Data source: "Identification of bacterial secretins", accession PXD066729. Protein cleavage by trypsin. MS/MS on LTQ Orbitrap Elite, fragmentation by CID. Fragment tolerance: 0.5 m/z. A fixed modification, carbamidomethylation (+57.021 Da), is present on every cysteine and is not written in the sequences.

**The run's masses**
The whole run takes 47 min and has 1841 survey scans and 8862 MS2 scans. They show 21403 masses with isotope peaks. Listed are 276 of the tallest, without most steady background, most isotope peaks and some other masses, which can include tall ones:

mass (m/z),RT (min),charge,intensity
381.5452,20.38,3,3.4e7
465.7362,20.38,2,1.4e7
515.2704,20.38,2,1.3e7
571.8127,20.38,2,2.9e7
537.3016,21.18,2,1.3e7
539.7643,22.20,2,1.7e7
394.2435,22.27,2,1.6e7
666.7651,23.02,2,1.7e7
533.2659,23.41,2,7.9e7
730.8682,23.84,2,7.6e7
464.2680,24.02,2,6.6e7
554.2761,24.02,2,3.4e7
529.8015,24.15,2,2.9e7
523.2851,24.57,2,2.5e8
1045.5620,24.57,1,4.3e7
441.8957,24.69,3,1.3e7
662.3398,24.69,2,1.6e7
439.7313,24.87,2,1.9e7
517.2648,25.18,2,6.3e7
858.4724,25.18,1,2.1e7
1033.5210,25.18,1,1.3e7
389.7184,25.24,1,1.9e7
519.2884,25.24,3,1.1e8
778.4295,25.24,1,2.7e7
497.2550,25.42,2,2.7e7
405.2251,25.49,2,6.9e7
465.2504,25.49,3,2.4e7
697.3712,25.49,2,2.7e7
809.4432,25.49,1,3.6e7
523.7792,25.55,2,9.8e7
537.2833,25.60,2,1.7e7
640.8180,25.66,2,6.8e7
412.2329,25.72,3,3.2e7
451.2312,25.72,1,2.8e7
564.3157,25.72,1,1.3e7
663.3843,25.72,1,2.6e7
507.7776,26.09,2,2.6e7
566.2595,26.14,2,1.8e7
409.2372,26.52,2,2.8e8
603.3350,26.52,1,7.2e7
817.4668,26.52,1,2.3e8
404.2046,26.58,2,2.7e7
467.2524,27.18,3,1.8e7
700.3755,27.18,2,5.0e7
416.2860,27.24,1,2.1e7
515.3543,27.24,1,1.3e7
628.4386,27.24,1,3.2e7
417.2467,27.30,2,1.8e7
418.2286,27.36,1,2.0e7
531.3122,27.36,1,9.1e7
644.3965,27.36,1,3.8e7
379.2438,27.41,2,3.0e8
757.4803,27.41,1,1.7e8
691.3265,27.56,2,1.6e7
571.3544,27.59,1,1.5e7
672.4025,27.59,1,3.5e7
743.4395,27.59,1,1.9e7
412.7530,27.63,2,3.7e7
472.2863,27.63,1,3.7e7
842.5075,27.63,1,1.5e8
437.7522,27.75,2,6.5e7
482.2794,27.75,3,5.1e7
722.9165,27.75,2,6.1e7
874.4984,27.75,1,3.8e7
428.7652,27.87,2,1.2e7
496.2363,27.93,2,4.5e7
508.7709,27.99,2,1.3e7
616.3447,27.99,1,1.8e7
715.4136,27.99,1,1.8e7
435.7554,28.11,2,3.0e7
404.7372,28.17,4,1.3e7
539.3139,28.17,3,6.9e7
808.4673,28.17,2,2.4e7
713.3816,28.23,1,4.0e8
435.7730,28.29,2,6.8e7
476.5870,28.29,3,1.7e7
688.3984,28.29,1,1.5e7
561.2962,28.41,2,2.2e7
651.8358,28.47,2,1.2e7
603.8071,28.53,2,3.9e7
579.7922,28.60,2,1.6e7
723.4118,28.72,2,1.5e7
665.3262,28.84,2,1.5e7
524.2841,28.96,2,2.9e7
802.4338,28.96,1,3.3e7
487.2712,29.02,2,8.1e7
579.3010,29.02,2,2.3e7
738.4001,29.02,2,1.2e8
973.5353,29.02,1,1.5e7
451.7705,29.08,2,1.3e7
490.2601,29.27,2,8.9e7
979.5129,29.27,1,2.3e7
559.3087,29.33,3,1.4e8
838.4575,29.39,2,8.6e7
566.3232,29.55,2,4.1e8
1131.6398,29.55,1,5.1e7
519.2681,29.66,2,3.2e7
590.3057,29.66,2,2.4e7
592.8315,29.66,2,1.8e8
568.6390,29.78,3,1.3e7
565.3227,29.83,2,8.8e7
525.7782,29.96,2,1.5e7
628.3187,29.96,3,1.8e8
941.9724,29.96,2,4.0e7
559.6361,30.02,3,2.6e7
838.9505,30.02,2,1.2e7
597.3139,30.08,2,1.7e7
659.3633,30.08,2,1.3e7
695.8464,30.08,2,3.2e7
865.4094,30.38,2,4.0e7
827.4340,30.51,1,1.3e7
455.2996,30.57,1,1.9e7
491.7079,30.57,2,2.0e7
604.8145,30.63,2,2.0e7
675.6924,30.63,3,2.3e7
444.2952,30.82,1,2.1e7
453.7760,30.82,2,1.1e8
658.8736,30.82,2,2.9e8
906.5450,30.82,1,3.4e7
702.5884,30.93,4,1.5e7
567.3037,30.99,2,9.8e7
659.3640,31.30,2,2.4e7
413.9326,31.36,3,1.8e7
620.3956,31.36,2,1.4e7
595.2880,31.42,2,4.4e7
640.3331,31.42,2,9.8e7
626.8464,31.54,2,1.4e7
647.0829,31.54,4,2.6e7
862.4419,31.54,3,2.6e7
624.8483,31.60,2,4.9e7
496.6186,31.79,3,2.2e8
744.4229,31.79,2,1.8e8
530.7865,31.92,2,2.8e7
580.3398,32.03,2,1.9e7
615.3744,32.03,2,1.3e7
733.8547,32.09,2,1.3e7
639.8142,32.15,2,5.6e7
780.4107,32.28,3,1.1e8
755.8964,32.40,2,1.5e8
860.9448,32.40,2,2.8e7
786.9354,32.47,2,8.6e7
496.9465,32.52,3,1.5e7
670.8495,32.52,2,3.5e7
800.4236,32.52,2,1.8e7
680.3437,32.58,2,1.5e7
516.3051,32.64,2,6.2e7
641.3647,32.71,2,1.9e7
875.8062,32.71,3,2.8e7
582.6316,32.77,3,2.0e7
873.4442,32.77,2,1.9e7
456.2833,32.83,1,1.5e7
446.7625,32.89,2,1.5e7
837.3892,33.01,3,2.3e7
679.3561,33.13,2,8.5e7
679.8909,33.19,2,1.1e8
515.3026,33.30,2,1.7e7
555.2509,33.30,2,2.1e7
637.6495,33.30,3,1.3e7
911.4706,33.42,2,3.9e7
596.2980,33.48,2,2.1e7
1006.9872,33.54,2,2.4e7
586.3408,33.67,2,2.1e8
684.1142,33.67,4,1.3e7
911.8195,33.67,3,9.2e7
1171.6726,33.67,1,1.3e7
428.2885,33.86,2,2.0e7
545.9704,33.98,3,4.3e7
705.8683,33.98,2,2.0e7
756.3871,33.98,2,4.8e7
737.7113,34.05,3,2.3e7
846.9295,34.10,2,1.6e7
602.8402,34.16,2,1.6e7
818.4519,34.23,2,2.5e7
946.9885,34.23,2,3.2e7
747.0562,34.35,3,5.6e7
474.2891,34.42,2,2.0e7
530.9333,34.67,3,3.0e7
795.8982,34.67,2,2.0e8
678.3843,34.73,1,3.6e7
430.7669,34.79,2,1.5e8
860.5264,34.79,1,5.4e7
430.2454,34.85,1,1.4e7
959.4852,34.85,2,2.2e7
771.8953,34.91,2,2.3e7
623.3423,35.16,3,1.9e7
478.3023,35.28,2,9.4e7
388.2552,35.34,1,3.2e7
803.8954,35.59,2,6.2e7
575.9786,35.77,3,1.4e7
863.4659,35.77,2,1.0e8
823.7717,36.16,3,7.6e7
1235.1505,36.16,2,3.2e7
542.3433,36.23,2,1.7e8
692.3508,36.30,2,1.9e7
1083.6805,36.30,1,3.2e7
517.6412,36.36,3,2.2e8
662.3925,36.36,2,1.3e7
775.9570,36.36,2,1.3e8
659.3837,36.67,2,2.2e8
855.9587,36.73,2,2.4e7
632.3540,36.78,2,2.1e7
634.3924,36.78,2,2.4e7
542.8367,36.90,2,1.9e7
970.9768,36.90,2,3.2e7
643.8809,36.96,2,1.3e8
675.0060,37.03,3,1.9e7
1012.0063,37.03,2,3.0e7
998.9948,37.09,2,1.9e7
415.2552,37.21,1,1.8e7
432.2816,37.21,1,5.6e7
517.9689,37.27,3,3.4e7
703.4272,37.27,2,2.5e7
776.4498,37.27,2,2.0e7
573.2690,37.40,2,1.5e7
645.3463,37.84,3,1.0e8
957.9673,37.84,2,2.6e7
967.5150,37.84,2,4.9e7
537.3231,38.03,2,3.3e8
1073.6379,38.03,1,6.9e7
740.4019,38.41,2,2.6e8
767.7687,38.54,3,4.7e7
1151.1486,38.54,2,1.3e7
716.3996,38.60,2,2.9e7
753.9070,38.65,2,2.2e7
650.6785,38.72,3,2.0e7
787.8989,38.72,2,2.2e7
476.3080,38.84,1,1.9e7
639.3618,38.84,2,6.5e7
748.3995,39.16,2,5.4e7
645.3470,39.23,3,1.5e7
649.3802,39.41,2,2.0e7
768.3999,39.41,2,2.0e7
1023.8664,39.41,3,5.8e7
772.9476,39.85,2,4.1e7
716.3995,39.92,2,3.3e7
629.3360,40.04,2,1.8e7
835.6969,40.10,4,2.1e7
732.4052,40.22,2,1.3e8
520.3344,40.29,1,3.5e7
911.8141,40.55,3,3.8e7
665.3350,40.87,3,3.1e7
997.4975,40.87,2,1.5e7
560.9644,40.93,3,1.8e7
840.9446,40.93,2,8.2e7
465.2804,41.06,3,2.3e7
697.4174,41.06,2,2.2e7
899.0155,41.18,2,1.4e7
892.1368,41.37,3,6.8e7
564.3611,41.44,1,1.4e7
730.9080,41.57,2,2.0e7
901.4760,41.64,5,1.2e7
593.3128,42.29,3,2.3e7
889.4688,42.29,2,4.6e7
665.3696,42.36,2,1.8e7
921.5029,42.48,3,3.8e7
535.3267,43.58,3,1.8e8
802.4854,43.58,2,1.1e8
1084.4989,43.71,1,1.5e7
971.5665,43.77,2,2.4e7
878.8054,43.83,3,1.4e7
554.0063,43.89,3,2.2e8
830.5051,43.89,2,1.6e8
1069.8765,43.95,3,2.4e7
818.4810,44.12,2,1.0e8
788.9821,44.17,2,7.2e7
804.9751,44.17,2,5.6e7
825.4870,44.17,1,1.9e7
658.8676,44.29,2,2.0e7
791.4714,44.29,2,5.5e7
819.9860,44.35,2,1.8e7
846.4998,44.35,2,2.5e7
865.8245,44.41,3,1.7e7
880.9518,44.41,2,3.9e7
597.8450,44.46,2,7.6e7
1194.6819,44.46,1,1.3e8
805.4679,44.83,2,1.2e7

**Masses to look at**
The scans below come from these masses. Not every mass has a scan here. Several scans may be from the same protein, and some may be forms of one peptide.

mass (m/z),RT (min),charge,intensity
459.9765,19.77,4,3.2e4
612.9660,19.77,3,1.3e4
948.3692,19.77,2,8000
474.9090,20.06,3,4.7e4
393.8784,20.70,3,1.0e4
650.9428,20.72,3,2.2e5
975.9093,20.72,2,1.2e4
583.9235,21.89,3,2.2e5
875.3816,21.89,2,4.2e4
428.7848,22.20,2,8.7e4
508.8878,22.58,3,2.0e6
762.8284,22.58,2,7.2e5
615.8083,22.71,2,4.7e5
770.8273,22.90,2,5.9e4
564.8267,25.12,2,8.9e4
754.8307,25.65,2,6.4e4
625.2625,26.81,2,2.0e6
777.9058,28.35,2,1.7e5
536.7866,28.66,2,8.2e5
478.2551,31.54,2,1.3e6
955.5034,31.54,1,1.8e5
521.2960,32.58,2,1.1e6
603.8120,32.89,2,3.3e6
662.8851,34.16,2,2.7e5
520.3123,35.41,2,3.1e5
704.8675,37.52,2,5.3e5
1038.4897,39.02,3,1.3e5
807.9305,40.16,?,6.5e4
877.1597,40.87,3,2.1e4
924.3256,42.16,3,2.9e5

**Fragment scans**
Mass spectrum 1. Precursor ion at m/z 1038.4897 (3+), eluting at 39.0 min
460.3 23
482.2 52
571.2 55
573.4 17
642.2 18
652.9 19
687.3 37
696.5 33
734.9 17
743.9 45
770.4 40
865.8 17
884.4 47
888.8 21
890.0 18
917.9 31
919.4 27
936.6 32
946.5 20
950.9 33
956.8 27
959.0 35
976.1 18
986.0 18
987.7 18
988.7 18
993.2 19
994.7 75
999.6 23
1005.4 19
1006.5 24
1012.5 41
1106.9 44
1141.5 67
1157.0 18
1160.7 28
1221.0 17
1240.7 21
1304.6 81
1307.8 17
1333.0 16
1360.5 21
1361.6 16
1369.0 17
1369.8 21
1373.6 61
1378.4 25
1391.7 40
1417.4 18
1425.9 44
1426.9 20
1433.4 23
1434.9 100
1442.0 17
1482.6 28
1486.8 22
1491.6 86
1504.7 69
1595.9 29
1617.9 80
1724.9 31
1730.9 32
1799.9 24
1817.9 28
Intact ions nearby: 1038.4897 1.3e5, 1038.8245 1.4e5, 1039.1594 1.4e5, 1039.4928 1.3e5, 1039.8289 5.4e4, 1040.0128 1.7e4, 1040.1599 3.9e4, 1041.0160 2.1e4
Candidate: none found

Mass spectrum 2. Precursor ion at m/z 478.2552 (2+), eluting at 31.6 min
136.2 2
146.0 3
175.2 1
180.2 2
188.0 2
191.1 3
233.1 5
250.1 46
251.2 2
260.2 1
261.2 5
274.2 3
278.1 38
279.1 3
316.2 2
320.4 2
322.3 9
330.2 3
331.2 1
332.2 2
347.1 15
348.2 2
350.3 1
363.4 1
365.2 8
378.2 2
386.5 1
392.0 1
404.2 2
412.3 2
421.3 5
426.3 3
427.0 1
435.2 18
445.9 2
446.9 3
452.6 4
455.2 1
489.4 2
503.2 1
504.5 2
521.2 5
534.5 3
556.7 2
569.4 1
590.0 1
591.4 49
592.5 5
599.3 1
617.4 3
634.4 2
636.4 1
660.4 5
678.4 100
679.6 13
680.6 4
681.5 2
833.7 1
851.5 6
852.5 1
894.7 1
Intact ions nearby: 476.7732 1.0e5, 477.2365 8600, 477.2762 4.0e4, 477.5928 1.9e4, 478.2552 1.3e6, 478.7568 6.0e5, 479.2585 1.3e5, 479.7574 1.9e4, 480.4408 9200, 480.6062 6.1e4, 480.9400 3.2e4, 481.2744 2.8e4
Candidate: NYSGVLFR
Est. probability: 99%
Source protein: Outer membrane protein beta-barrel domain-containing protein (MXAN_4976, Q1D2J1, Myxococcus xanthus)
Ion assignments:
mz,ion
322.3,y2
435.2,y3
534.5,y4
591.4,y5
678.4,y6
421.3,y7++
278.1,b2
365.2,b3
521.2,b5
634.4,b6
660.4,y6-H2O
261.2,b2-NH3
347.1,b3-H2O
617.4,b6-NH3
250.1,a2
592.5,y5 isotope
679.6,y6 isotope

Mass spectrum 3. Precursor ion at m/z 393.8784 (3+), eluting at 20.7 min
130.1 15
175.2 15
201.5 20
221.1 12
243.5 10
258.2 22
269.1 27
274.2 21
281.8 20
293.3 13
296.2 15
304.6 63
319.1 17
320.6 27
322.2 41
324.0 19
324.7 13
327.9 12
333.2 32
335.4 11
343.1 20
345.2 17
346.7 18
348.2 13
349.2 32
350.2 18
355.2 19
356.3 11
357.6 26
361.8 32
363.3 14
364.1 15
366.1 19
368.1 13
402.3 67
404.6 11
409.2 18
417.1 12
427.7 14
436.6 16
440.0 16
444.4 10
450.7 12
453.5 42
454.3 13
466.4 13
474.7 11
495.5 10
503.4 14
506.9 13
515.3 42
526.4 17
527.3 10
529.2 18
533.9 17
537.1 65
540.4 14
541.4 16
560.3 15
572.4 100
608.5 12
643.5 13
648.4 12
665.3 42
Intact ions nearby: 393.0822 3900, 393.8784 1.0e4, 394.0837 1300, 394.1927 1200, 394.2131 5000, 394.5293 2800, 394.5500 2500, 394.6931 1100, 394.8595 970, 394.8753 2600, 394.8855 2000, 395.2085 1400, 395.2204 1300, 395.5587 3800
Candidate: HAAEQAGLQVR
Est. probability: 99%
Source protein: DnaK family protein (MXAN_5159, Q1D211, Myxococcus xanthus)
Ion assignments:
mz,ion
175.2,y1
274.2,y2
402.3,y3
515.3,y4
572.4,y5
322.2,y6++
409.2,b4
537.1,b5
304.6,b6++
665.3,b7
333.2,b7++
503.4,b10++

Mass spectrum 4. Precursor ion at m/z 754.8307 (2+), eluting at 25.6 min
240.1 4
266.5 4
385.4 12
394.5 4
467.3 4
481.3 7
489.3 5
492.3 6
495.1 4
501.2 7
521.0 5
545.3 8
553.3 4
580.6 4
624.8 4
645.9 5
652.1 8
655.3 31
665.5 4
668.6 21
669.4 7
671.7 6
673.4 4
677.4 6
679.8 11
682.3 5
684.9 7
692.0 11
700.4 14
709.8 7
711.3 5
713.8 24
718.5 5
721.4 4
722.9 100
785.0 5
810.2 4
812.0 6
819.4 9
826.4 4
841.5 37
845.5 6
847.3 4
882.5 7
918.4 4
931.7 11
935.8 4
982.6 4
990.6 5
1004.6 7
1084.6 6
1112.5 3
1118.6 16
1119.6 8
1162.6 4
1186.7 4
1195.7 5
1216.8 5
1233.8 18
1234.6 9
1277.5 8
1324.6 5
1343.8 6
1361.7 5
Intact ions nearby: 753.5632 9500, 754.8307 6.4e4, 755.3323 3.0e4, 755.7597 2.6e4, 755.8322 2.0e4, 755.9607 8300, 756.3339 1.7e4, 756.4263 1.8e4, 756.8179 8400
Candidate: M(+15.99)KDGGYSVYMEGR
Est. probability: 99%
Source protein: Lipoprotein (MXAN_7333, Q1CVX7, Myxococcus xanthus)
Ion assignments:
mz,ion
492.3,y4
655.3,y5
841.5,y7
1004.6,y8
1118.6,y10
1233.8,y11
1361.7,y12
668.6,b6
1277.5,b11
1343.8,y12-H2O
1119.6,y10 isotope
1234.6,y11 isotope

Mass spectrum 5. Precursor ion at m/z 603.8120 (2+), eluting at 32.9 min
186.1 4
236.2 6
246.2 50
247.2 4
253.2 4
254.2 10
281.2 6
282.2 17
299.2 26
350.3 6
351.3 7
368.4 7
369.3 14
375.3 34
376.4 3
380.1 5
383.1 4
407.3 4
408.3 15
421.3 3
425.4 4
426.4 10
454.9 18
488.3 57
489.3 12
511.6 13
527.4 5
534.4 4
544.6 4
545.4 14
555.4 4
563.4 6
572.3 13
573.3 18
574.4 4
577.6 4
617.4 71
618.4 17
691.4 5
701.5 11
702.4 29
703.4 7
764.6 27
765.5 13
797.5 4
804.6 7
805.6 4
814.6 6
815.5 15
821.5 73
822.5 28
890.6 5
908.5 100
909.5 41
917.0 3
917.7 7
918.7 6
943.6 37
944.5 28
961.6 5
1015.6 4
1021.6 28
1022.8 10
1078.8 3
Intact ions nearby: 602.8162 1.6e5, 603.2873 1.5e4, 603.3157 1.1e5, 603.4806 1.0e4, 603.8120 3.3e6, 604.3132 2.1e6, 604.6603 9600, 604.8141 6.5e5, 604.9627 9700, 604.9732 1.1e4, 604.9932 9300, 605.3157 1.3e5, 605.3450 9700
Candidate: QGISGFELEAR
Est. probability: 99%
Source protein: Outer membrane protein beta-barrel domain-containing protein (MXAN_4976, Q1D2J1, Myxococcus xanthus)
Ion assignments:
mz,ion
246.2,y2
375.3,y3
488.3,y4
617.4,y5
764.6,y6
821.5,y7
908.5,y8
454.9,y8++
1021.6,y9
511.6,y9++
186.1,b2
299.2,b3
961.6,b9
281.2,b3-H2O
282.2,b3-NH3
368.4,b4-H2O
369.3,b4-NH3
572.3,b6-H2O
573.3,b6-NH3
701.5,b7-H2O
702.4,b7-NH3
815.5,b8-NH3
943.6,b9-H2O
1015.6,b10-NH3
691.4,a7
376.4,y3 isotope
489.3,y4 isotope
574.4,b6-NH3 isotope
618.4,y5 isotope
703.4,b7-NH3 isotope
765.5,y6 isotope
822.5,y7 isotope
909.5,y8 isotope
1022.8,y9 isotope

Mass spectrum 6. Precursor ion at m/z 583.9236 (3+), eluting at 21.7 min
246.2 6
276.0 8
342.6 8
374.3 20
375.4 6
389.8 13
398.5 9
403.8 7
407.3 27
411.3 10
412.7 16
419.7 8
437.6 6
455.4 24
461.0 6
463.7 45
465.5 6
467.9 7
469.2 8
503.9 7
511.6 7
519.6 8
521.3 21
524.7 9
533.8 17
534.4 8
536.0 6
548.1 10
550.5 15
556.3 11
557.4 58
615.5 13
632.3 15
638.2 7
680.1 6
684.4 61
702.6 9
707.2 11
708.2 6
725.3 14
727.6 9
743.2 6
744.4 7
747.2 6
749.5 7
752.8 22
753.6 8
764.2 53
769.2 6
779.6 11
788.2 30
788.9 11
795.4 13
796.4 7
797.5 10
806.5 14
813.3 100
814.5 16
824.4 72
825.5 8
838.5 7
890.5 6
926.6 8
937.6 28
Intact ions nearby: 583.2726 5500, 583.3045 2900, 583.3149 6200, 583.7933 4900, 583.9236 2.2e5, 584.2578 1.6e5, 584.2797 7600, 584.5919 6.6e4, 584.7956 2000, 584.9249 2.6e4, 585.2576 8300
Candidate: VGNHDETAIEM(+31.99)M(+15.99)QAR
Est. probability: 90%
Source protein: Lipoprotein (MXAN_7333, Q1CVX7, Myxococcus xanthus)
Ion assignments:
mz,ion
246.2,y2
374.3,y3
521.3,y4
684.4,y5
813.3,y6
407.3,y6++
463.7,y7++
797.5,y13++
824.4,b8
412.7,b8++
937.6,b9
469.2,b9++
533.8,b10++
615.5,b11++
752.8,b13++
795.4,y6-H2O
779.6,b14-H2O++
375.4,y3 isotope
796.4,y6-H2O isotope
814.5,y6 isotope
825.5,b8 isotope

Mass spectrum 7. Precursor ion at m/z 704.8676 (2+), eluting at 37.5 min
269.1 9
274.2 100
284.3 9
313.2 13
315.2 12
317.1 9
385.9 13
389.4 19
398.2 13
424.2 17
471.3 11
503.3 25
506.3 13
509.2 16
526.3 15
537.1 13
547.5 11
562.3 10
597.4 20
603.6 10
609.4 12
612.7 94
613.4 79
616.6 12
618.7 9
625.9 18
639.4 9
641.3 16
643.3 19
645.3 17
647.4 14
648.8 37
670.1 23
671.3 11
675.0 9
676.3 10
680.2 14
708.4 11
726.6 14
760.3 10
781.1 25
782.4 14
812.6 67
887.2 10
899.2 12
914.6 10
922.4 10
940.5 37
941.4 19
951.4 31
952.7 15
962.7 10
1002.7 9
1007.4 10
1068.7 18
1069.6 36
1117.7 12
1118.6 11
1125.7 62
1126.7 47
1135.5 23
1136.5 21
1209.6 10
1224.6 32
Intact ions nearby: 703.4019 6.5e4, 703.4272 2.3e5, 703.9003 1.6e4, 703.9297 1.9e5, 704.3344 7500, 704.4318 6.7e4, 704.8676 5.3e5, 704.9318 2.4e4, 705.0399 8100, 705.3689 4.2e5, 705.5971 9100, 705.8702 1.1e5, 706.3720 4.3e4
Candidate: LAVGGAQEFFDVR
Est. probability: 99%
Source protein: Siderophore biosynthesis aminotransferase (MXAN_3640, Q1D696, Myxococcus xanthus)
Ion assignments:
mz,ion
274.2,y2
389.4,y3
812.6,y6
940.5,y7
1068.7,y9
1125.7,y10
1224.6,y11
612.7,y11++
648.8,y12++
284.3,b3
398.2,b5
597.4,b7
726.6,b8
1135.5,b11
708.4,b8-H2O
1002.7,b10-H2O
1117.7,b11-H2O
313.2,a4
941.4,y7 isotope
1126.7,y10 isotope

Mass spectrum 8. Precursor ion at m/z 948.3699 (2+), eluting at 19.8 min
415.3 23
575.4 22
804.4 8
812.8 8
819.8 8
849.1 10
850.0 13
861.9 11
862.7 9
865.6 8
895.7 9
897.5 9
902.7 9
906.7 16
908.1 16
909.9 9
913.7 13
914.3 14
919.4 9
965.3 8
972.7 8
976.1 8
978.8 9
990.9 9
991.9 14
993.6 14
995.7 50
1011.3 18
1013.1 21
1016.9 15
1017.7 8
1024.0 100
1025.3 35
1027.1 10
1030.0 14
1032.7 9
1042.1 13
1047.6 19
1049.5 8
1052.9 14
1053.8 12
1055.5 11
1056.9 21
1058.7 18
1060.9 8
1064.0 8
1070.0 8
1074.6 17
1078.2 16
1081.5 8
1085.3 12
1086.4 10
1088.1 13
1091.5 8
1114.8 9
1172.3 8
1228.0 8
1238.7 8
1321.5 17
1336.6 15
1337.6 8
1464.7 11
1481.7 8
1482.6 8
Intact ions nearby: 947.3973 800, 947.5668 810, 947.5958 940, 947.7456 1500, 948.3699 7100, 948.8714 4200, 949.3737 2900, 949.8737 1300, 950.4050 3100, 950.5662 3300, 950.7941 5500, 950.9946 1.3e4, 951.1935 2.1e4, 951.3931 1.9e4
Candidate: CAEAQCQ(+0.98)QDTQCPGGGK
Est. probability: 80%
Not ruled out: CAEAQ(+0.98)CQQDTQCPGGGK (confidence 5%)
Too few site-determining ions to place the modification firmly.
Source protein: OmpA family protein (MXAN_5152, Q1D218, Myxococcus xanthus)
Ion assignments for the leading candidate:
mz,ion
415.3,y5
575.4,y6
804.4,y8
919.4,y9
1047.6,y10
1336.6,y12
1464.7,y13
1321.5,b11
1481.7,b12
1337.6,y12 isotope
1482.6,b12 isotope

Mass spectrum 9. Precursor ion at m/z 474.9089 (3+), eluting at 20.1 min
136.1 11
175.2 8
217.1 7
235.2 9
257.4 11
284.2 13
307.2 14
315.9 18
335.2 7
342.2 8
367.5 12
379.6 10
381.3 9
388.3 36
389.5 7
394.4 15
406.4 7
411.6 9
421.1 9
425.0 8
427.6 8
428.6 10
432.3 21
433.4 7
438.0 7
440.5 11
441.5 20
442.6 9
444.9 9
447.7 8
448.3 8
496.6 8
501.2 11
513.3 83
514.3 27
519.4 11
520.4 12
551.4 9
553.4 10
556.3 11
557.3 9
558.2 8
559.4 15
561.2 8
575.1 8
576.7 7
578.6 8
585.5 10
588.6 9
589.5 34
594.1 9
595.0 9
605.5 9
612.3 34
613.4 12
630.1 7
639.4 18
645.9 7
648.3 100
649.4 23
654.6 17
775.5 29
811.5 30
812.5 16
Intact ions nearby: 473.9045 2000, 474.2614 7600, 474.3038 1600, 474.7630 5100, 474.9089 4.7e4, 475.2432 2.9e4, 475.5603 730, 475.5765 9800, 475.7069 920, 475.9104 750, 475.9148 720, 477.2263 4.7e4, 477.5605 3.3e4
Candidate: RFQSEYVTQHK
Est. probability: 98%
Source protein: DnaK family protein (MXAN_5159, Q1D211, Myxococcus xanthus)
Ion assignments:
mz,ion
284.2,y2
513.3,y4
257.4,y4++
612.3,y5
775.5,y6
388.3,y6++
496.6,y8++
432.3,b3
519.4,b4
648.3,b5
811.5,b6
406.4,b6++
315.9,b5-H2O++
136.1,Imm-Y
433.4,b3 isotope
514.3,y4 isotope
613.4,y5 isotope
649.4,b5 isotope
812.5,b6 isotope

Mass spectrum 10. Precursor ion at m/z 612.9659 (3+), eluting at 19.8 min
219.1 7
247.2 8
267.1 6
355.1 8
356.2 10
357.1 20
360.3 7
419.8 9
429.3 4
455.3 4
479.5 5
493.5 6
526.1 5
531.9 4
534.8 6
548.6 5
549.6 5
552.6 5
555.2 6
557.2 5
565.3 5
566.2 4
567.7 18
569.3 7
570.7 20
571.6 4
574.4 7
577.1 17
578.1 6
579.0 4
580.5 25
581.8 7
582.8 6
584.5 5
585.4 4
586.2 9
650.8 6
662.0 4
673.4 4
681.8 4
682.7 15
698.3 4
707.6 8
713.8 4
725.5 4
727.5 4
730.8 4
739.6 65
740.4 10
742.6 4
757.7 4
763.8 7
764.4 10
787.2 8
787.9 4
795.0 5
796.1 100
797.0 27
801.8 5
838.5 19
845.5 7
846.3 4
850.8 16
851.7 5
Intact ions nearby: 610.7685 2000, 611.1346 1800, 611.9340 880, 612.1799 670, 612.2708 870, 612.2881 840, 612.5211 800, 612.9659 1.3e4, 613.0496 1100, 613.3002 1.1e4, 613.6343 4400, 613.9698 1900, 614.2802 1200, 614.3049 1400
Candidate: M(+15.99)VINM(+15.99)GPSHPATHGTVR
Est. probability: 99%
Source protein: NADH-quinone oxidoreductase subunit D (nuoD, Q1D8S7, Myxococcus xanthus)
Ion assignments:
mz,ion
569.3,y5
838.5,y8
419.8,y8++
580.5,y11++
682.7,y13++
739.6,y14++
796.1,y15++
247.2,b2
360.3,b3

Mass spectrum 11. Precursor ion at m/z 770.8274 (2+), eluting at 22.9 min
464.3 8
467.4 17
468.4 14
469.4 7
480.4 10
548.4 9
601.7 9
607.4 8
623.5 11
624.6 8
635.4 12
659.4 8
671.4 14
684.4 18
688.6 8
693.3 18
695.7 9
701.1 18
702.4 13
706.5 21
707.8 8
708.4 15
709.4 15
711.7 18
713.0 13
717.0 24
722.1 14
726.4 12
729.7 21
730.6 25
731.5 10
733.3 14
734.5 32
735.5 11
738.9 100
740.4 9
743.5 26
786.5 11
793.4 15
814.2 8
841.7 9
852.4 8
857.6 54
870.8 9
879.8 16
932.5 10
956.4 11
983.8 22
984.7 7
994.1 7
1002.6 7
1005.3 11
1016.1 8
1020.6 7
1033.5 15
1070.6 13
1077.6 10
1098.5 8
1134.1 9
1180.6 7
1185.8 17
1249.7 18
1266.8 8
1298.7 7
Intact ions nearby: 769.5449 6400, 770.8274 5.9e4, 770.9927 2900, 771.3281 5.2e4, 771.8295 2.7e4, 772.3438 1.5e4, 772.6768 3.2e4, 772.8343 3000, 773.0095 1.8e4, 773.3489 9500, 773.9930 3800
Candidate: M(+31.99)KDGGYSVYM(+15.99)EGR
Est. probability: 80%
Source protein: Lipoprotein (MXAN_7333, Q1CVX7, Myxococcus xanthus), if the peptide is right
Ion assignments:
mz,ion
671.4,y5
857.6,y7
1020.6,y8
1077.6,y9
1249.7,y11
464.3,b4
684.4,b6
1033.5,b9
1180.6,b10
1002.6,y8-H2O

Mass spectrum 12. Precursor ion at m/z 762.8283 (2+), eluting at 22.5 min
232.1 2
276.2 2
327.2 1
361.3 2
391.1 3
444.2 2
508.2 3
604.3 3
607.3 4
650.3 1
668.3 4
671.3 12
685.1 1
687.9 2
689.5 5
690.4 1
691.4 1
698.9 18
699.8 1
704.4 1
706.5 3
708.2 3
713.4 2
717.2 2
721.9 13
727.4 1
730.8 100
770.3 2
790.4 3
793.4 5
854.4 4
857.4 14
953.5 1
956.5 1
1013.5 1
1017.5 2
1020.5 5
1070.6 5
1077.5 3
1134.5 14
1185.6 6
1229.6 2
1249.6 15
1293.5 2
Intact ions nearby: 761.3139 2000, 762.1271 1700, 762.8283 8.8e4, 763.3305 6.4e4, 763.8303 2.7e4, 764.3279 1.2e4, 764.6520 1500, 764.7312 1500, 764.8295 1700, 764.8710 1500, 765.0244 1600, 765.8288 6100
Relative to scan 4, the neutral mass is about 16.00 Da heavier. Recurring here: scan 4's b6. Moved by the same mass: scan 4's b11 to 1293.5, y4 to 508.2, y5 to 671.3, y7 to 857.4, y8 to 1020.5.
Candidate: M(+15.99)KDGGYSVYM(+15.99)EGR
Est. probability: 99%
Source protein: Lipoprotein (MXAN_7333, Q1CVX7, Myxococcus xanthus)
Ion assignments:
mz,ion
508.2,y4
671.3,y5
770.3,y6
857.4,y7
1020.5,y8
1077.5,y9
1134.5,y10
1249.6,y11
689.5,y12++
391.1,b3
668.3,b6
854.4,b8
1017.5,b9
1293.5,b11
650.3,b6-H2O

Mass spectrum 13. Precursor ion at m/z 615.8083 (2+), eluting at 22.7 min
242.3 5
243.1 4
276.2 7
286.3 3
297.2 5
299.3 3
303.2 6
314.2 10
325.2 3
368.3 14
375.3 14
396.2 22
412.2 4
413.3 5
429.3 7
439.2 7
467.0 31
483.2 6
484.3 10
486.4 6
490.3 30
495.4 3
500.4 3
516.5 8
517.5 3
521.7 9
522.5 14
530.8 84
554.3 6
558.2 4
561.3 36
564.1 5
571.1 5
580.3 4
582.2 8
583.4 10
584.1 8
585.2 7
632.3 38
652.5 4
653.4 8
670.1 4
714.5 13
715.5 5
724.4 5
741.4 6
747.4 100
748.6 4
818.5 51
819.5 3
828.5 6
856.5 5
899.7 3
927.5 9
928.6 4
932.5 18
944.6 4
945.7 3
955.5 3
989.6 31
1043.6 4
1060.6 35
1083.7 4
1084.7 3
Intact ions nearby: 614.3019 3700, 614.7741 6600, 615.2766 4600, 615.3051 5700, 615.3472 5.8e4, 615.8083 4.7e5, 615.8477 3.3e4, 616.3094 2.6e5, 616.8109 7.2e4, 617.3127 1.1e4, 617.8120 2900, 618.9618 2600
Candidate: AVAGNADAADVTR
Est. probability: 99%
Source protein: Lipoprotein (MXAN_7333, Q1CVX7, Myxococcus xanthus)
Ion assignments:
mz,ion
276.2,y2
375.3,y3
490.3,y4
561.3,y5
632.3,y6
747.4,y7
818.5,y8
932.5,y9
467.0,y9++
989.6,y10
495.4,y10++
1060.6,y11
530.8,y11++
580.3,y12++
242.3,b3
299.3,b4
413.3,b5
484.3,b6
741.4,b9
856.5,b10
955.5,b11
1043.6,y11-NH3
521.7,y11-H2O++
396.2,b5-NH3
653.4,b8-NH3
724.4,b9-NH3
828.5,a10
927.5,a11
748.6,y7 isotope
819.5,y8 isotope

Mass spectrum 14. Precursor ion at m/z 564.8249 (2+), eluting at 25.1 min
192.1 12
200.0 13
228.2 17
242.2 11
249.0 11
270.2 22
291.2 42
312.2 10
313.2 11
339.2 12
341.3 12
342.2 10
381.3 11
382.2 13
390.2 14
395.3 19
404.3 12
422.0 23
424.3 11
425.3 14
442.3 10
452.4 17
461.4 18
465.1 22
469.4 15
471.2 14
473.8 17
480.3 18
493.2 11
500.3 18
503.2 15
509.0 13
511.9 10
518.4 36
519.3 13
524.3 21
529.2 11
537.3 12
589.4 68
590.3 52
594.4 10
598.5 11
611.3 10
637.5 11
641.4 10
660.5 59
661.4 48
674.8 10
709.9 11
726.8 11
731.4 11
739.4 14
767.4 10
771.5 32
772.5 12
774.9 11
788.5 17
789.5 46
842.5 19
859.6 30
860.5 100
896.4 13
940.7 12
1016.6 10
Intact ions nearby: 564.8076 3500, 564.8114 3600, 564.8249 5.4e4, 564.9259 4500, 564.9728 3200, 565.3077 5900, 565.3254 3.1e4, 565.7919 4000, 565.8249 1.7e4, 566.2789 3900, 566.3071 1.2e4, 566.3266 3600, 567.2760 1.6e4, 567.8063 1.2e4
Candidate: IGVAQAAQVGSK
Est. probability: 99%
Source protein: Methyl-accepting chemotaxis protein (MCP) signaling domain (MXAN_3453, Q1D6S3, Myxococcus xanthus)
Ion assignments:
mz,ion
291.2,y3
390.2,y4
518.4,y5
589.4,y6
660.5,y7
788.5,y8
859.6,y9
270.2,b3
341.3,b4
469.4,b5
739.4,b8
500.3,y5-H2O
771.5,y8-NH3
842.5,y9-NH3
452.4,b5-NH3
594.4,b7-NH3
242.2,a3
313.2,a4
519.3,y5 isotope
772.5,y8-NH3 isotope

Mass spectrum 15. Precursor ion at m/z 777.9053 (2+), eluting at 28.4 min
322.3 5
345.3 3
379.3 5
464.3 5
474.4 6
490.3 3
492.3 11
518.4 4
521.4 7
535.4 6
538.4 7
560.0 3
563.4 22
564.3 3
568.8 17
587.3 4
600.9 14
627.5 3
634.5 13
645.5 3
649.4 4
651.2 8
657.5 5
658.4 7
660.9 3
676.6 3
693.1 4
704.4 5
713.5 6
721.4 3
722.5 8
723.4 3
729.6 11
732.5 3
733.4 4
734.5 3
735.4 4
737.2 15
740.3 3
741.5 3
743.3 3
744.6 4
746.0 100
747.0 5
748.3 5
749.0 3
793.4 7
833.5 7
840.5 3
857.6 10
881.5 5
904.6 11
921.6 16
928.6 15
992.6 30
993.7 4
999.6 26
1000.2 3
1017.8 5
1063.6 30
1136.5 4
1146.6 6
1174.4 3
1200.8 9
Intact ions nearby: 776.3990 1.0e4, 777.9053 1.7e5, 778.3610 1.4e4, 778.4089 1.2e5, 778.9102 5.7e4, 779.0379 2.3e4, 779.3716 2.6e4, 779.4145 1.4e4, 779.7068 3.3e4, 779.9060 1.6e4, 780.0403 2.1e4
Candidate: LGAIHAAQAALESM(+15.99)R
Est. probability: 99%
Source protein: Na+/H+ antiporter (MXAN_5112, Q1D257, Myxococcus xanthus)
Ion assignments:
mz,ion
322.3,y2
538.4,y4
651.2,y5
722.5,y6
793.4,y7
921.6,y8
992.6,y9
1063.6,y10
1200.8,y11
600.9,y11++
657.5,y12++
492.3,b5
563.4,b6
634.5,b7
833.5,b9
904.6,b10
1017.8,b11
1146.6,b12
521.4,y4-NH3
704.4,y6-H2O
474.4,b5-H2O
744.6,b8-H2O
999.6,b11-H2O
464.3,a5
535.4,a6
564.3,b6 isotope
723.4,y6 isotope
993.7,y9 isotope

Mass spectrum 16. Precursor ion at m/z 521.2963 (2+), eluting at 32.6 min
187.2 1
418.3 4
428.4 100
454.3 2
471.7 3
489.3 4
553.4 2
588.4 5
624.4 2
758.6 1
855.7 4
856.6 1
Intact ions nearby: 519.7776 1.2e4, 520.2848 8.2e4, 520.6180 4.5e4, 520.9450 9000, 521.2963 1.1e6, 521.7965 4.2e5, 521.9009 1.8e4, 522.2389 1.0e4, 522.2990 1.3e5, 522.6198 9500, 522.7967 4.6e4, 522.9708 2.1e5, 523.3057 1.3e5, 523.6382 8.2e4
Candidate: VSPGLVAGWR
Est. probability: 99%
Source protein: Outer membrane protein beta-barrel domain-containing protein (MXAN_4976, Q1D2J1, Myxococcus xanthus)
Ion assignments:
mz,ion
418.3,y3
489.3,y4
588.4,y5
855.7,y8
428.4,y8++
471.7,y9++
187.2,b2
454.3,b5
553.4,b6
624.4,b7
856.6,y8 isotope

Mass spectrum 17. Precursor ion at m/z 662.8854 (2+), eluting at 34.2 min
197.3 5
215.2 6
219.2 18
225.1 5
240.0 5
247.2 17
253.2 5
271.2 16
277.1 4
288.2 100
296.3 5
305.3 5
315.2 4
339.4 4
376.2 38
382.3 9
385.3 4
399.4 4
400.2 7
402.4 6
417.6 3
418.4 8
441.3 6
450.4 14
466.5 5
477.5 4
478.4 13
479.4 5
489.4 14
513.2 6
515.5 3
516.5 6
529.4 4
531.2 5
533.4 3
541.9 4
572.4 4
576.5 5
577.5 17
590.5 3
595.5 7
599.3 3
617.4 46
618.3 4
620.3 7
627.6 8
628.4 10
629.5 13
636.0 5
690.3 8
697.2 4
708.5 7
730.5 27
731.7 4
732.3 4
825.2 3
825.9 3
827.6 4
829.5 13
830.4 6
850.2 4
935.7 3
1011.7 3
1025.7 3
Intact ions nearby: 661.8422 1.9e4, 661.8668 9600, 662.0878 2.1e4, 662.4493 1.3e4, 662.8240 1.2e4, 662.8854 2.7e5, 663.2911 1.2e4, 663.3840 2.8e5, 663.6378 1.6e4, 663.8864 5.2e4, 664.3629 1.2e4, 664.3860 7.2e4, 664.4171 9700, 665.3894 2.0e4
Candidate: ELGPVVLGASAGVR
Est. probability: 99%
Source protein: OmpA domain protein (MXAN_6246, Q1CYZ8, Myxococcus xanthus)
Ion assignments:
mz,ion
402.4,y4
489.4,y5
617.4,y7
730.5,y8
829.5,y9
1025.7,y11
541.9,y12++
595.5,b6
708.5,b7
385.3,y4-NH3
225.1,b2-H2O
478.4,b5-H2O
577.5,b6-H2O
215.2,a2
479.4,b5-H2O isotope
618.3,y7 isotope
830.4,y9 isotope

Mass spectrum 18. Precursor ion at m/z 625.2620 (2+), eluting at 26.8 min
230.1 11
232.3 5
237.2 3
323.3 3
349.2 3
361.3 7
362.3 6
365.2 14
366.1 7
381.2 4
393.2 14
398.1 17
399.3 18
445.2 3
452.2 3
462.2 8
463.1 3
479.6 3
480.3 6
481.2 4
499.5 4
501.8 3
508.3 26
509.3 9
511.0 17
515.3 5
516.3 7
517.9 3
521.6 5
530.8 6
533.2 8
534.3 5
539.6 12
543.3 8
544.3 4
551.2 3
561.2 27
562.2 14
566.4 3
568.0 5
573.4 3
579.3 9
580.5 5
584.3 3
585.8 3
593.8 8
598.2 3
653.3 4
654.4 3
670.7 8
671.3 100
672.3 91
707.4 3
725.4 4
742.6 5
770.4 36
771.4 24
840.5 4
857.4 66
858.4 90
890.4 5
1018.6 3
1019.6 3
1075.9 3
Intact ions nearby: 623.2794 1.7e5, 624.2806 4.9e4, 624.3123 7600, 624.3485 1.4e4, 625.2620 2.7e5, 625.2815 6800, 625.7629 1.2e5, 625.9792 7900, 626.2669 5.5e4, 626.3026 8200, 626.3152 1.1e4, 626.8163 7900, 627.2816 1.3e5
Against scan 12, the neutral mass is about 275.13 Da lighter. The peaks in common include scan 12's y4, y5, y6 and y7. Moved by the same mass: that scan's b6 to 393.2 (b4 here), b8 to 579.3 (b6 here).
Candidate: DGGYSVYM(+15.99)EGR
Est. probability: 99%
Source protein: Lipoprotein (MXAN_7333, Q1CVX7, Myxococcus xanthus)
Ion assignments:
mz,ion
232.3,y2
361.3,y3
508.3,y4
671.3,y5
770.4,y6
857.4,y7
511.0,y8++
539.6,y9++
230.1,b3
393.2,b4
480.3,b5
579.3,b6
653.3,y5-H2O
840.5,y7-NH3
462.2,b5-H2O
561.2,b6-H2O
365.2,a4
452.2,a5
551.2,a6
463.1,b5-H2O isotope
509.3,y4 isotope

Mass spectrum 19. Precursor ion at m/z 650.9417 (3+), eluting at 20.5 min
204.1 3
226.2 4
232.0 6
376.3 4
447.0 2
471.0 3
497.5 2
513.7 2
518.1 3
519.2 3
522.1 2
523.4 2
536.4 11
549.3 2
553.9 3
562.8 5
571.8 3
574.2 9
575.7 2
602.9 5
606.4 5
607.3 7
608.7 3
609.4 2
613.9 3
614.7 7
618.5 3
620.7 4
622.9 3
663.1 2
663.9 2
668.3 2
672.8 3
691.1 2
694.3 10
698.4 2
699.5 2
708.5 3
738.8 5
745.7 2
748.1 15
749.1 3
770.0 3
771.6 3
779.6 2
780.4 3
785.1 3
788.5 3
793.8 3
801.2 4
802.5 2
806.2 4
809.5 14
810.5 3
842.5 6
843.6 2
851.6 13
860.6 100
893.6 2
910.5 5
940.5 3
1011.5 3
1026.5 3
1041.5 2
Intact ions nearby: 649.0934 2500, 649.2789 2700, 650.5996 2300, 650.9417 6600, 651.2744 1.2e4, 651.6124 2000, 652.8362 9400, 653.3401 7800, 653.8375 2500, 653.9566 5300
Candidate: CAPKPPECTTDSACGSGR
Est. probability: 99%
Source protein: OmpA family protein (MXAN_5152, Q1D218, Myxococcus xanthus)
Ion assignments:
mz,ion
376.3,y4
536.4,y5
607.3,y6
694.3,y7
809.5,y8
910.5,y9
1011.5,y10
748.1,y14++
574.2,y16+++
780.4,b7
940.5,b8
1041.5,b9
571.8,b10++
851.6,b16-H2O++ or y16-H2O++
860.6,y16++ or b16++
810.5,y8 isotope

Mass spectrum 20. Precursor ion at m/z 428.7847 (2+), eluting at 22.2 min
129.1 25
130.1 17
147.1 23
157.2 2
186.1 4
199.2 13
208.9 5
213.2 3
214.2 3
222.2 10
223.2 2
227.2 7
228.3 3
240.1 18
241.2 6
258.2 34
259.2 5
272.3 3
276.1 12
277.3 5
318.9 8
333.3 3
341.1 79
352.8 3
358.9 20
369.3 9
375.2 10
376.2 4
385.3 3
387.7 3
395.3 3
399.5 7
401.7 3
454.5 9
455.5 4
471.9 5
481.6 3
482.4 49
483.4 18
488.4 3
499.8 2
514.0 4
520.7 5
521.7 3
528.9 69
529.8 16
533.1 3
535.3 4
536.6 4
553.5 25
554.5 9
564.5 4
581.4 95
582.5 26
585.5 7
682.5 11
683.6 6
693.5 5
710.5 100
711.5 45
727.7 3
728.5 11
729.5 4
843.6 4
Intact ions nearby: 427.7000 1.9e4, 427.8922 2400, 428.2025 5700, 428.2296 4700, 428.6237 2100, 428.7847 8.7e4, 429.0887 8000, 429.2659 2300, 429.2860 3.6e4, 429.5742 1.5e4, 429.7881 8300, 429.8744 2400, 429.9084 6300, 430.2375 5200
Candidate: RVLIVEK
Est. probability: 95%
Source protein: Na+/H+ antiporter (MXAN_5112, Q1D257, Myxococcus xanthus)
Ion assignments:
mz,ion
147.1,y1
276.1,y2
375.2,y3
488.4,y4
369.3,b3
482.4,b4
581.4,b5
710.5,b6
564.5,b5-NH3
693.5,b6-NH3
553.5,a5
129.1,a1 or y1-H2O
682.5,y6-H2O or a6
376.2,y3 isotope
483.4,b4 isotope
582.5,b5 isotope
711.5,b6 isotope

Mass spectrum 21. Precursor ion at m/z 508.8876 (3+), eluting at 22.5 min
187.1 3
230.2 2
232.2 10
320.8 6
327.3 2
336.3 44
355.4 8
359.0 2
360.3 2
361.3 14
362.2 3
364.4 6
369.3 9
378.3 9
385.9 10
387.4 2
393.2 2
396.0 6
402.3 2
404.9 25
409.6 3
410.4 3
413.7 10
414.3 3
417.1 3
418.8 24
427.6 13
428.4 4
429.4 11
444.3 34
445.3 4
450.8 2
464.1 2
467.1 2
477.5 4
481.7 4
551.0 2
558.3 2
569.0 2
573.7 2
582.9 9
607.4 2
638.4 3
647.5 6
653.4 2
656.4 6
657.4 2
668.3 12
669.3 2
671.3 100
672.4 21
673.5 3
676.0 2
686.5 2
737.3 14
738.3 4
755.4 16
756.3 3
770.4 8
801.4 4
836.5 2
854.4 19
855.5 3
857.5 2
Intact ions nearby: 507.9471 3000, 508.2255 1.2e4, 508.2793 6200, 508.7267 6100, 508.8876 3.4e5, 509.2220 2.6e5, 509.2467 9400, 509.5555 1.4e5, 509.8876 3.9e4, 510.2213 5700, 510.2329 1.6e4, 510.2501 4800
Same neutral mass as scan 12, in a different charge state and at about the same time. Recurring here: that scan's b6, b8, y5, y6 and y7.
Candidate: M(+15.99)KDGGYSVYM(+15.99)EGR
Est. probability: 99%
Source protein: Lipoprotein (MXAN_7333, Q1CVX7, Myxococcus xanthus)
Ion assignments:
mz,ion
232.2,y2
361.3,y3
671.3,y5
336.3,y5++
770.4,y6
385.9,y6++
857.5,y7
429.4,y7++
668.3,b6
755.4,b7
378.3,b7++
854.4,b8
427.6,b8++
582.9,b10++
676.0,b12++
737.3,b7-H2O
369.3,b7-H2O++
418.8,b8-H2O++
362.2,y3 isotope
669.3,b6 isotope
672.4,y5 isotope
756.3,b7 isotope
855.5,b8 isotope

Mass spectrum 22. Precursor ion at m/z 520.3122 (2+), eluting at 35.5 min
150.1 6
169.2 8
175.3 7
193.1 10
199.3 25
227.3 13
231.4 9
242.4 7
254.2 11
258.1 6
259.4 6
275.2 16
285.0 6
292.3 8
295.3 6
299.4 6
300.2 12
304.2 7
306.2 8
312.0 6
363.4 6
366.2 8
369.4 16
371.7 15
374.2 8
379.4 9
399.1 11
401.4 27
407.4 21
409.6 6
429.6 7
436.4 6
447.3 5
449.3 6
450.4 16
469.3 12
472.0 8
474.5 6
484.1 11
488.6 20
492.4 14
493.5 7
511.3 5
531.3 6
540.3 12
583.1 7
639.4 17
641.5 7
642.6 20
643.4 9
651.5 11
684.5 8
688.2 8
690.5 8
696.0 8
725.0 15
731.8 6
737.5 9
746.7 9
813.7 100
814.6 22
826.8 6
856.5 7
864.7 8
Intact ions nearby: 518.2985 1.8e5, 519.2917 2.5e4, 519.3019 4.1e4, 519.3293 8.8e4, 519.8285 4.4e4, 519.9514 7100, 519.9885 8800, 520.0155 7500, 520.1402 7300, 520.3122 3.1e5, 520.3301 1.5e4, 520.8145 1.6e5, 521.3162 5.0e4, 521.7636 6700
Candidate: LIGLEIPER
Est. probability: 75%
Source protein: NADH-quinone oxidoreductase subunit D (nuoD, Q1D8S7, Myxococcus xanthus), if the peptide is right
Ion assignments:
mz,ion
175.3,y1
304.2,y2
401.4,y3
813.7,y7
407.4,y7++
227.3,b2
639.4,b6
379.4,b4-H2O
199.3,a2
814.6,y7 isotope

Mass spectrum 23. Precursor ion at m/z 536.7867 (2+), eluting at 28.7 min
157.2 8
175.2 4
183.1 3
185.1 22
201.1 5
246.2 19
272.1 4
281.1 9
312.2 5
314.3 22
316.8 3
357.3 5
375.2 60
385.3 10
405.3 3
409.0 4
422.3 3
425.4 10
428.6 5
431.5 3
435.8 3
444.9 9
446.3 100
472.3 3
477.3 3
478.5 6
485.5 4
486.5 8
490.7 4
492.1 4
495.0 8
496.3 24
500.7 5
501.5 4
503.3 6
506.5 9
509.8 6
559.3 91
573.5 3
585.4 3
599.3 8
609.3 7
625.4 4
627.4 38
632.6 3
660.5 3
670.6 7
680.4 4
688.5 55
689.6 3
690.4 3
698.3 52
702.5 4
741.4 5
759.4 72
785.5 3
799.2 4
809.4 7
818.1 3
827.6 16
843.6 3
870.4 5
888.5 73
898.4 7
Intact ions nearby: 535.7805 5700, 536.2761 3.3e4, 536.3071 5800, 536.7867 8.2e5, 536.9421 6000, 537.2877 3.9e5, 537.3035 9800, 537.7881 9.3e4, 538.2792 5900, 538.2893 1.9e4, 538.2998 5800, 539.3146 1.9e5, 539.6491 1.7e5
Candidate: ALEAELAEAR
Est. probability: 99%
Source protein: Outer membrane efflux protein (MXAN_7436, Q1CVN2, Myxococcus xanthus)
Ion assignments:
mz,ion
175.2,y1
246.2,y2
375.2,y3
446.3,y4
559.3,y5
688.5,y6
759.4,y7
888.5,y8
444.9,y8++
185.1,b2
314.3,b3
385.3,b4
627.4,b6
698.3,b7
827.6,b8
898.4,b9
741.4,y7-H2O
496.3,b5-H2O
609.3,b6-H2O
680.4,b7-H2O
809.4,b8-H2O
157.2,a2
689.6,y6 isotope

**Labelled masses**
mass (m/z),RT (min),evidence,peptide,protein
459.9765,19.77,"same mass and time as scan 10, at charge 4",M(+15.99)VINM(+15.99)GPSHPATHGTVR,nuoD
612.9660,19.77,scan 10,M(+15.99)VINM(+15.99)GPSHPATHGTVR,nuoD
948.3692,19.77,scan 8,CAEAQCQ(+0.98)QDTQCPGGGK (site uncertain),OmpA family protein (Q1D218)
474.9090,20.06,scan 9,RFQSEYVTQHK,DnaK family protein (Q1D211)
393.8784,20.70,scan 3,HAAEQAGLQVR,DnaK family protein (Q1D211)
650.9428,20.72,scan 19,CAPKPPECTTDSACGSGR,OmpA family protein (Q1D218)
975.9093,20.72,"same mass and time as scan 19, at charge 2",CAPKPPECTTDSACGSGR,OmpA family protein (Q1D218)
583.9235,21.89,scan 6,VGNHDETAIEM(+31.99)M(+15.99)QAR,Lipoprotein (Q1CVX7)
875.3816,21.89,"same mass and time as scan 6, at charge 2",VGNHDETAIEM(+31.99)M(+15.99)QAR,Lipoprotein (Q1CVX7)
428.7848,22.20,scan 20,RVLIVEK,Na+/H+ antiporter (Q1D257)
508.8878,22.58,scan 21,M(+15.99)KDGGYSVYM(+15.99)EGR,Lipoprotein (Q1CVX7)
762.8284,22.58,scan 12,M(+15.99)KDGGYSVYM(+15.99)EGR,Lipoprotein (Q1CVX7)
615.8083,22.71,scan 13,AVAGNADAADVTR,Lipoprotein (Q1CVX7)
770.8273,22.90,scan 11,M(+31.99)KDGGYSVYM(+15.99)EGR (uncertain),"Lipoprotein (Q1CVX7), if the peptide is right"
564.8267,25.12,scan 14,IGVAQAAQVGSK,Methyl-accepting chemotaxis protein (MCP) signaling domain (Q1D6S3)
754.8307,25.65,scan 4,M(+15.99)KDGGYSVYMEGR,Lipoprotein (Q1CVX7)
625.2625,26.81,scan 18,DGGYSVYM(+15.99)EGR,Lipoprotein (Q1CVX7)
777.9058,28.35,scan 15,LGAIHAAQAALESM(+15.99)R,Na+/H+ antiporter (Q1D257)
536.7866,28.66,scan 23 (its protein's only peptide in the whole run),ALEAELAEAR,Outer membrane efflux protein (Q1CVN2) (rests on one peptide)
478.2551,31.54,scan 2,NYSGVLFR,Outer membrane protein beta-barrel domain-containing protein (Q1D2J1)
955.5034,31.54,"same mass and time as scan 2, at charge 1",NYSGVLFR,Outer membrane protein beta-barrel domain-containing protein (Q1D2J1)
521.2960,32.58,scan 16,VSPGLVAGWR,Outer membrane protein beta-barrel domain-containing protein (Q1D2J1)
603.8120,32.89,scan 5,QGISGFELEAR,Outer membrane protein beta-barrel domain-containing protein (Q1D2J1)
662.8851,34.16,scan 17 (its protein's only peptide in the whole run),ELGPVVLGASAGVR,OmpA domain protein (Q1CYZ8) (rests on one peptide)
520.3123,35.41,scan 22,LIGLEIPER (uncertain),"nuoD, if the peptide is right"
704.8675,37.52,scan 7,LAVGGAQEFFDVR,Siderophore biosynthesis aminotransferase (Q1D696)
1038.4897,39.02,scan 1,unassigned,-
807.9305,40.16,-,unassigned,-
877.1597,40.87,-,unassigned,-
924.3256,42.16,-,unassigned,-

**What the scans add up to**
- Scans 2, 5 and 16: 3 peptides of Outer membrane protein beta-barrel domain-containing protein (MXAN_4976, Q1D2J1, Myxococcus xanthus). These scans cover residues 84-94 and 143-160 of its 240 residues.
- Scans 3 and 9: 2 peptides of DnaK family protein (MXAN_5159, Q1D211, Myxococcus xanthus). These scans cover residues 79-89 and 159-169 of its 504 residues.
- Scans 4, 6, 12, 13, 18 and 21: 4 peptides of Lipoprotein (MXAN_7333, Q1CVX7, Myxococcus xanthus). These scans cover residues 74-88 and 124-149 of its 286 residues. Scan 11 may belong here too.
- Scans 8 and 19: 2 peptides of OmpA family protein (MXAN_5152, Q1D218, Myxococcus xanthus). These scans cover residues 65-82 and 89-105 of its 249 residues.
- Scans 15 and 20: 2 peptides of Na+/H+ antiporter (MXAN_5112, Q1D257, Myxococcus xanthus). These scans cover residues 414-428 and 477-483 of its 536 residues.